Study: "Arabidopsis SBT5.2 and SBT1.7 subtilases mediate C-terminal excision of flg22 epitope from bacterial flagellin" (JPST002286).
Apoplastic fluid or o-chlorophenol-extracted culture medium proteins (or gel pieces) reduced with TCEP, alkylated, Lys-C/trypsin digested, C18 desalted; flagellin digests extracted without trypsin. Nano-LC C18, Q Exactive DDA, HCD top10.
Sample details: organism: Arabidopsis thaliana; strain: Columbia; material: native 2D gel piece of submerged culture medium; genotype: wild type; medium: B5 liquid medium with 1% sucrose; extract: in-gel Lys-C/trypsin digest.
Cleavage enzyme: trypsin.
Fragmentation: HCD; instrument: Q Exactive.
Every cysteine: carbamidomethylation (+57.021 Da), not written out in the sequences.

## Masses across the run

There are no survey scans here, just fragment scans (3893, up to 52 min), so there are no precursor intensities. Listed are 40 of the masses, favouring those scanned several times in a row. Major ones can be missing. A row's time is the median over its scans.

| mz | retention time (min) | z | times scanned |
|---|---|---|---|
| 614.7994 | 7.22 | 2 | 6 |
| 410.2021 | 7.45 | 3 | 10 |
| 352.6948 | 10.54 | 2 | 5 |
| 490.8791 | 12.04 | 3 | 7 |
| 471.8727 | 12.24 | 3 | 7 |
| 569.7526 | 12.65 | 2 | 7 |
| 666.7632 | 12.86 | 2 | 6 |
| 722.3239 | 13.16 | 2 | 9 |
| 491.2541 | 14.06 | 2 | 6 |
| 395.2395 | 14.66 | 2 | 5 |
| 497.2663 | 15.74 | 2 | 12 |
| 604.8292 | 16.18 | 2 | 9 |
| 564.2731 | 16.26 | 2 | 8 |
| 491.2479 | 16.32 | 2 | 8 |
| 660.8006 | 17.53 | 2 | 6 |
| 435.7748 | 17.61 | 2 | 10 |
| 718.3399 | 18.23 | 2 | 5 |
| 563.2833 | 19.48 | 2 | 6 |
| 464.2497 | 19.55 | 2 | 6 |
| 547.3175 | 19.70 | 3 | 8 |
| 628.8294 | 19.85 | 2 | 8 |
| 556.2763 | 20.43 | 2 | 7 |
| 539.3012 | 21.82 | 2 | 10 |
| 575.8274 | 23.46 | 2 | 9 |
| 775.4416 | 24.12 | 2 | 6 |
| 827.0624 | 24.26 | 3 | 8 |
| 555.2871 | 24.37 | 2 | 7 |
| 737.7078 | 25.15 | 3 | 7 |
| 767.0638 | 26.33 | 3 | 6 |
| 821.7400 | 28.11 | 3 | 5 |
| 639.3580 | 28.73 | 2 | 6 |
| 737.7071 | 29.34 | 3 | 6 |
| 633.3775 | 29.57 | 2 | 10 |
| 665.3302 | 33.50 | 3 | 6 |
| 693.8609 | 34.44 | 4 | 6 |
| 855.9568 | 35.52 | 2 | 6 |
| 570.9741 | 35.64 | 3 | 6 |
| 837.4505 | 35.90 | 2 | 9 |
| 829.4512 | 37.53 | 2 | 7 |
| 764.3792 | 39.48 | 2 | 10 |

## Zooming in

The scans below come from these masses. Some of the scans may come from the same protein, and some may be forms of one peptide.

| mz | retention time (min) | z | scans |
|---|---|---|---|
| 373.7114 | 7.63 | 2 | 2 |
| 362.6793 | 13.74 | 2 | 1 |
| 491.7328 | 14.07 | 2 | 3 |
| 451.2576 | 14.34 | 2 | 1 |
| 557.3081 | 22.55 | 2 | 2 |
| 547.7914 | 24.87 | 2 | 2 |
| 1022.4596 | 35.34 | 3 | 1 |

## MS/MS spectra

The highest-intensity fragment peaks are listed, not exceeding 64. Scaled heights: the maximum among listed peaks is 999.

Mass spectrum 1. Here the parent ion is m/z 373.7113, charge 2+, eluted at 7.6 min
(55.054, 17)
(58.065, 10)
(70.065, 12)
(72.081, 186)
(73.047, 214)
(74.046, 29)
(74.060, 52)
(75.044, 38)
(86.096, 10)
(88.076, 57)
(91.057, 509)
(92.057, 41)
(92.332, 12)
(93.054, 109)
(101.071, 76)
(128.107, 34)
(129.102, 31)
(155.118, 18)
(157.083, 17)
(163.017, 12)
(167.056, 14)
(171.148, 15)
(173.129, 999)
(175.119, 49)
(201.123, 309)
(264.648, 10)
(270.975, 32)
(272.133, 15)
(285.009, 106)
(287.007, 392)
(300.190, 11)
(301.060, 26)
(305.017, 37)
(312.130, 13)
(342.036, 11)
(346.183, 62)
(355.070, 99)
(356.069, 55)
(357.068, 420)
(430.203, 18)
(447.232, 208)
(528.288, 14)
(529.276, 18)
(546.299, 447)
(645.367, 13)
Identified fragments: y1 at 175.119 | y3 at 346.183 | y4 at 447.232 | y5 at 546.299 | y6 at 645.367 | b2 at 201.123 | b3 at 300.190 | y2-NH3 at 272.133 | y4-NH3 at 430.203 | y5-H2O at 528.288 | y5-NH3 at 529.276 | y5-H2O(2+) at 264.648 | a1 at 74.060 | a2 at 173.129 | immonium V at 72.081
Peptide call: TVVTGNR (prob. 0.99)
From: Probable pectinesterase/pectinesterase inhibitor 7 (PME7, Q9SRX4, Arabidopsis thaliana) (or a close relative)

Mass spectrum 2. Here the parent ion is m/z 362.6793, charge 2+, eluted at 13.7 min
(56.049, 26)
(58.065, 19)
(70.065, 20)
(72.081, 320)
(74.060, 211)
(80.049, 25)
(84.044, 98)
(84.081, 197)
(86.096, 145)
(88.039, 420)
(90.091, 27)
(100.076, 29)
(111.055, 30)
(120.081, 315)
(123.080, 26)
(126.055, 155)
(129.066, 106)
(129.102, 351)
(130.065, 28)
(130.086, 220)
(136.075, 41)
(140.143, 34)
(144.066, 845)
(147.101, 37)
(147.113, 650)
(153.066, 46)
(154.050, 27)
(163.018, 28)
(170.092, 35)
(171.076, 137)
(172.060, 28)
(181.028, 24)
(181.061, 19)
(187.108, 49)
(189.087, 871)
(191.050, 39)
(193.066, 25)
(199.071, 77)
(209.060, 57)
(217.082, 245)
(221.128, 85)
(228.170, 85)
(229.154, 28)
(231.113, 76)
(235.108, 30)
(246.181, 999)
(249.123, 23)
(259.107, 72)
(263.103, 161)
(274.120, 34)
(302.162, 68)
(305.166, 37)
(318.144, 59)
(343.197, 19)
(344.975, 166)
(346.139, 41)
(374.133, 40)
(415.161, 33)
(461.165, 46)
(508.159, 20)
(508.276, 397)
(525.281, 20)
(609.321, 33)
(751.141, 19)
Identified fragments: none made
Peptide call: unknown

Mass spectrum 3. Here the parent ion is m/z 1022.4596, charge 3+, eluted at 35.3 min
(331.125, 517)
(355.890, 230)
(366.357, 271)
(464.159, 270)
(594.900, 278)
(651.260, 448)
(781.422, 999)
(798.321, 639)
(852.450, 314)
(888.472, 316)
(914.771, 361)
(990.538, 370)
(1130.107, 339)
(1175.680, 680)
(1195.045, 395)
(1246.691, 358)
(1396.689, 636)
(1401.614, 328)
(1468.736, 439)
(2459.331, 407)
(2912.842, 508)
Identified fragments: y8 at 990.538 | y11 at 1396.689 | b4 at 331.125
Peptide call: SGADFSIFYSCSFEAYQDTLYTHSLR (prob. 0.60); else something else (prob. 0.40)
From: Probable pectinesterase/pectinesterase inhibitor 7 (PME7, Q9SRX4, Arabidopsis thaliana), if the peptide is right

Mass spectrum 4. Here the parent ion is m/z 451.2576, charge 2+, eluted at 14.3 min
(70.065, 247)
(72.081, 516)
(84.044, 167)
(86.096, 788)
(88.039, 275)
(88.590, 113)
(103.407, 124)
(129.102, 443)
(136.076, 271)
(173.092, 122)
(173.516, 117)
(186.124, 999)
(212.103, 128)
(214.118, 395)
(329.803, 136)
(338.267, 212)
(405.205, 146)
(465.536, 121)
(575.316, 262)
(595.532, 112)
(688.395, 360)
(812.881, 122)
Identified fragments: y4 at 405.205 | y6 at 575.316 | y7 at 688.395 | b2 at 214.118 | y1-H2O at 129.102 | a2 at 186.124 | immonium V at 72.081 | immonium L/I at 86.096
Peptide call: NVIGLSGNK (prob. 0.90)
From: Protein ASPARTIC PROTEASE IN GUARD CELL 1 (ASPG1, Q9LS40, Arabidopsis thaliana)

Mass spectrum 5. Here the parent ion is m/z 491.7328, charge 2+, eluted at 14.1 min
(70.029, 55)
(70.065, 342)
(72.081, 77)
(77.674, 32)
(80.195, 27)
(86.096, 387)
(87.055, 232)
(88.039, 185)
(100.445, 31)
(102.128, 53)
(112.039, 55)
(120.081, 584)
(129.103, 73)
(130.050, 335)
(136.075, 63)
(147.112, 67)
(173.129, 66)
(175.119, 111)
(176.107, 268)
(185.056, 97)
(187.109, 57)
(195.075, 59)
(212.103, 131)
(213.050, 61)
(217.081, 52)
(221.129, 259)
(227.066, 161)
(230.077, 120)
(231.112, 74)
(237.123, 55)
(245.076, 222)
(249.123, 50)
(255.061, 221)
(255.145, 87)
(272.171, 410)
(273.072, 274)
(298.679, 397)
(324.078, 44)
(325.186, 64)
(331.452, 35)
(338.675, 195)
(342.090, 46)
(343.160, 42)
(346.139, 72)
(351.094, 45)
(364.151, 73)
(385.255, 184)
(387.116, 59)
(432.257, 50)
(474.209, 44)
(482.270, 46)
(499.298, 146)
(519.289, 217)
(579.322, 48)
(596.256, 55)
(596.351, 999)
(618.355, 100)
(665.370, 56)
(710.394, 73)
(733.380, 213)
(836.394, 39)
Identified fragments: none made
Peptide call: unidentified
A peptide near this m/z would explain some peaks: FTDVSGTVR, 2+, precursor 491.25. Ions: y1 at 175.119 | b2 at 249.123 | b3 at 364.151 | y4 at 432.257 | y5 at 519.289 | y6 at 618.355 | y7 at 733.380

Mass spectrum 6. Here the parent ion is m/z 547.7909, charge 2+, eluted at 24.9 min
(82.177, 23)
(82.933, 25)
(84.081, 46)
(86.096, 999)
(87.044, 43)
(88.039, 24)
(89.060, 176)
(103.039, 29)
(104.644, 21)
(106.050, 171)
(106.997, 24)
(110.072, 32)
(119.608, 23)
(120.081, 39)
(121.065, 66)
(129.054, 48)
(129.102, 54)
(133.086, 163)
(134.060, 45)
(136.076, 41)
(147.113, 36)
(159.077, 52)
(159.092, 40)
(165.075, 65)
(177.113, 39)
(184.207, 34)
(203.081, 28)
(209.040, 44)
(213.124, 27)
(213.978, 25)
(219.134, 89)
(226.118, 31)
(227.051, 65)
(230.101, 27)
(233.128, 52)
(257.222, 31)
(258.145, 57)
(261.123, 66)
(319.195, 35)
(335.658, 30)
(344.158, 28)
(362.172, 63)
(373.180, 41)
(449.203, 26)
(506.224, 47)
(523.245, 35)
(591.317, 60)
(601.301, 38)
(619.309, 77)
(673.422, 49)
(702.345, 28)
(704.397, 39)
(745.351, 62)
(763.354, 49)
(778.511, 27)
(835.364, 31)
Identified fragments: y1 at 106.050 | y2 at 219.134 | b2 at 159.077 | b3 at 258.145 | b6 at 619.309 | y1-H2O at 88.039 | b6-H2O at 601.301 | b8-H2O at 745.351 | a6 at 591.317 | internal-PY-CO at 233.128 | internal-PY at 261.123 | internal-PYT-H2O at 344.158 | internal-PYT at 362.172 | internal-PYTS at 449.203 | internal-PYTSG at 506.224 | immonium L/I at 86.096 | immonium Y at 136.076
Peptide call: TGVPYTSGLIS (prob. 0.99)
From: Probable pectinesterase/pectinesterase inhibitor 7 (PME7, Q9SRX4, Arabidopsis thaliana)

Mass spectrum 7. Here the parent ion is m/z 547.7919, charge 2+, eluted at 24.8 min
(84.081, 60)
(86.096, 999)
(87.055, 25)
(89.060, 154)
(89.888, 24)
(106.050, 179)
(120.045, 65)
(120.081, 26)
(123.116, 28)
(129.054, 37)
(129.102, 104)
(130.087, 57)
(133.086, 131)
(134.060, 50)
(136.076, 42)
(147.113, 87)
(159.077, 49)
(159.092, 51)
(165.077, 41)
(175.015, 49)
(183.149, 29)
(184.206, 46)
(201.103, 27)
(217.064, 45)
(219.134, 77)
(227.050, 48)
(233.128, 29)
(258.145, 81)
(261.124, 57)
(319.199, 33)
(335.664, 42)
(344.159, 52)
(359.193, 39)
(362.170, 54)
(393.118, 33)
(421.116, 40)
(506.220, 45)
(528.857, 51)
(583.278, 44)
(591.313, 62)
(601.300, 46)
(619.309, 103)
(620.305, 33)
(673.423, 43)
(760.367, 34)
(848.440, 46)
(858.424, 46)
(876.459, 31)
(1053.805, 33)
Same precursor as scan 6 and at about the same time. Recurring here: that scan's b2, b3, b6, y1 and y2.
Identified fragments: y1 at 106.050 | y2 at 219.134 | b2 at 159.077 | b3 at 258.145 | b6 at 619.309 | b6-H2O at 601.300 | a6 at 591.313 | internal-PY-CO at 233.128 | internal-PY at 261.124 | internal-PYT-H2O at 344.159 | internal-TSGL at 359.193 | internal-PYT at 362.170 | immonium L/I at 86.096 | immonium Y at 136.076
Peptide call: TGVPYTSGLIS (prob. 0.99)
From: Probable pectinesterase/pectinesterase inhibitor 7 (PME7, Q9SRX4, Arabidopsis thaliana)

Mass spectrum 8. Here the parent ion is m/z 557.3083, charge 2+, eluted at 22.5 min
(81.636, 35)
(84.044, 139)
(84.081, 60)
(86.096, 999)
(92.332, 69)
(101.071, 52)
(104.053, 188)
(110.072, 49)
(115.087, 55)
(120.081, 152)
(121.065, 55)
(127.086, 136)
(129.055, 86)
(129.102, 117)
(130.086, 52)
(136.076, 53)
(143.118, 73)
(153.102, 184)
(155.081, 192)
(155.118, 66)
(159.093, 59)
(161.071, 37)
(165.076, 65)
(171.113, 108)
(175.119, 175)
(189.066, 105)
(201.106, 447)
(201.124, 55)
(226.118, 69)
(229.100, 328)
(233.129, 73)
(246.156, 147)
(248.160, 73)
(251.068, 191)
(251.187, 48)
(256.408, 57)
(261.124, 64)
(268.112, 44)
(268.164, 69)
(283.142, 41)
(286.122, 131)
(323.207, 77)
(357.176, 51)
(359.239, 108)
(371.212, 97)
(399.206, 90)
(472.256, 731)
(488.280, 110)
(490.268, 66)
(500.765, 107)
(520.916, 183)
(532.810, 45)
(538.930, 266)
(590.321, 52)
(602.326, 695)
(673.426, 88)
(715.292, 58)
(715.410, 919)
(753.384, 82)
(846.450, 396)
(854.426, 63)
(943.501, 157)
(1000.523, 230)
Identified fragments: y1 at 175.119 | y2 at 246.156 | y3 at 359.239 | y4 at 488.280 | y5 at 602.326 | y6 at 715.410 | y7 at 846.450 | y8 at 943.501 | y8(2+) at 472.256 | y9 at 1000.523 | y9(2+) at 500.765 | b2 at 171.113 | b3 at 268.164 | b4 at 399.206 | b2-H2O at 153.102 | a2 at 143.118 | a4 at 371.212 | internal-GP-CO at 127.086 | internal-GP at 155.081 | internal-PM-CO at 201.106 | internal-PM at 229.100 | internal-GPM at 286.122 | internal-LNE at 357.176 | immonium E-H2O at 84.044 | immonium L/I at 86.096 | immonium M at 104.053
Peptide call: IGPMLNELAR (prob. 0.99)
From: Inactive GDSL esterase/lipase-like protein 23 (GLL23, Q8W4H8, Arabidopsis thaliana)

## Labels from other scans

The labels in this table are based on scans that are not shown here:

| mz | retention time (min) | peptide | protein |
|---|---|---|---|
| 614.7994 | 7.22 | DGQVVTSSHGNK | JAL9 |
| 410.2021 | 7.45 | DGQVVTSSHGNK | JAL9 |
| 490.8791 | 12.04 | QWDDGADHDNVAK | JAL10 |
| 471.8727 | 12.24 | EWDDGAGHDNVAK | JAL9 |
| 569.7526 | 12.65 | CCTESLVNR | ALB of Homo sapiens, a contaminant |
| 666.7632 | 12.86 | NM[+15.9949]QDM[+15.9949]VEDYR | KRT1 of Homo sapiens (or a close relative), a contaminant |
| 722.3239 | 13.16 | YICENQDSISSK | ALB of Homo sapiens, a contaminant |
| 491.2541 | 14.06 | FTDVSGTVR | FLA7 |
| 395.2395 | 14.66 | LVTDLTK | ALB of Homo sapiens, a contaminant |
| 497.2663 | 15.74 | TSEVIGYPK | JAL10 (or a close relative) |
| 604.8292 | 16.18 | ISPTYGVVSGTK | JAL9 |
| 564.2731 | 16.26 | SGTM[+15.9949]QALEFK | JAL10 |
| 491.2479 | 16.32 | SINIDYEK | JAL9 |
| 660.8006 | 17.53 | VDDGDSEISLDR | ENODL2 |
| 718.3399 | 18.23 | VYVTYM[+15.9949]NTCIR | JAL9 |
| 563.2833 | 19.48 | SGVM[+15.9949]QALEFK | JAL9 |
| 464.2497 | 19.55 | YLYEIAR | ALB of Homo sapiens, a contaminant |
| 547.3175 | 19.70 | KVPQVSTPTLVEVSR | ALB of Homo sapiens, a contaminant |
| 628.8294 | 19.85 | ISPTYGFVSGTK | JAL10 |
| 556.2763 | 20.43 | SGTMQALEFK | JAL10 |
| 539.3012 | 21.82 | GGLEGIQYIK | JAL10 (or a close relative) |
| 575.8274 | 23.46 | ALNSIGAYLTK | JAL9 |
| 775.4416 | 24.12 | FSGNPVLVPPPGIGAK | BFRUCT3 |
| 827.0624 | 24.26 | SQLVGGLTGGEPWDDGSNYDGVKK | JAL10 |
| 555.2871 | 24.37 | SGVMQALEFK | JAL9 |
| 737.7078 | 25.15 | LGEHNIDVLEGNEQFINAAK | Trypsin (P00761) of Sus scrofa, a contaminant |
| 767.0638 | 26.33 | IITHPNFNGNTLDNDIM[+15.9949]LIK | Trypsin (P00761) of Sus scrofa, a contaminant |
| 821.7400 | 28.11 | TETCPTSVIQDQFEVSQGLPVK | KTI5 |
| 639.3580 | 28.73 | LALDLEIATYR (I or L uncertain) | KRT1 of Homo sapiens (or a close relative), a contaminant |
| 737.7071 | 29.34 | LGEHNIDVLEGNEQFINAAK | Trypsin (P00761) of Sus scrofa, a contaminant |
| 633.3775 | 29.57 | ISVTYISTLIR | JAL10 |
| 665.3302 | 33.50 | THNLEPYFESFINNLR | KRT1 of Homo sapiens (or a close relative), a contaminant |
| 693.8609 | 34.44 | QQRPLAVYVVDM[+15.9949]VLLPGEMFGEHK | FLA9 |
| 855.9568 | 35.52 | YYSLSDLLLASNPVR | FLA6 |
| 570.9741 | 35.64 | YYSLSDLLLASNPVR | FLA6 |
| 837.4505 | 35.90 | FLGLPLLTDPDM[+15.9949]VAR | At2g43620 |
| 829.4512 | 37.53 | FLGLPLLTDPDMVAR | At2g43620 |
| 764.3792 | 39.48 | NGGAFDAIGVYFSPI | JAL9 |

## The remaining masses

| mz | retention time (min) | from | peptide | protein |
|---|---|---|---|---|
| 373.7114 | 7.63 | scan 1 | TVVTGNR | PME7 (or a close relative) |
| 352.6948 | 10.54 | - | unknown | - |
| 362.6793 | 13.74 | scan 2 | unknown | - |
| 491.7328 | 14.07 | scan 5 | unknown | - |
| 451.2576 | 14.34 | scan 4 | NVIGLSGNK | ASPG1 |
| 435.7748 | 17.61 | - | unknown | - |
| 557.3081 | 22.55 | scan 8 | IGPMLNELAR | GLL23 |
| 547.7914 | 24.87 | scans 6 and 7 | TGVPYTSGLIS | PME7 |
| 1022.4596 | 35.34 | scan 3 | SGADFSIFYSCSFEAYQDTLYTHSLR (uncertain) | PME7, if the peptide is right |

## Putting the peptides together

- Scans 1, 6 and 7: 2 peptides of Probable pectinesterase/pectinesterase inhibitor 7 (PME7, Q9SRX4, Arabidopsis thaliana). These scans cover residues 328-334 and 569-579 of its 579 residues. 1 of the peptides could also come from a close relative. Scan 3 may belong here too.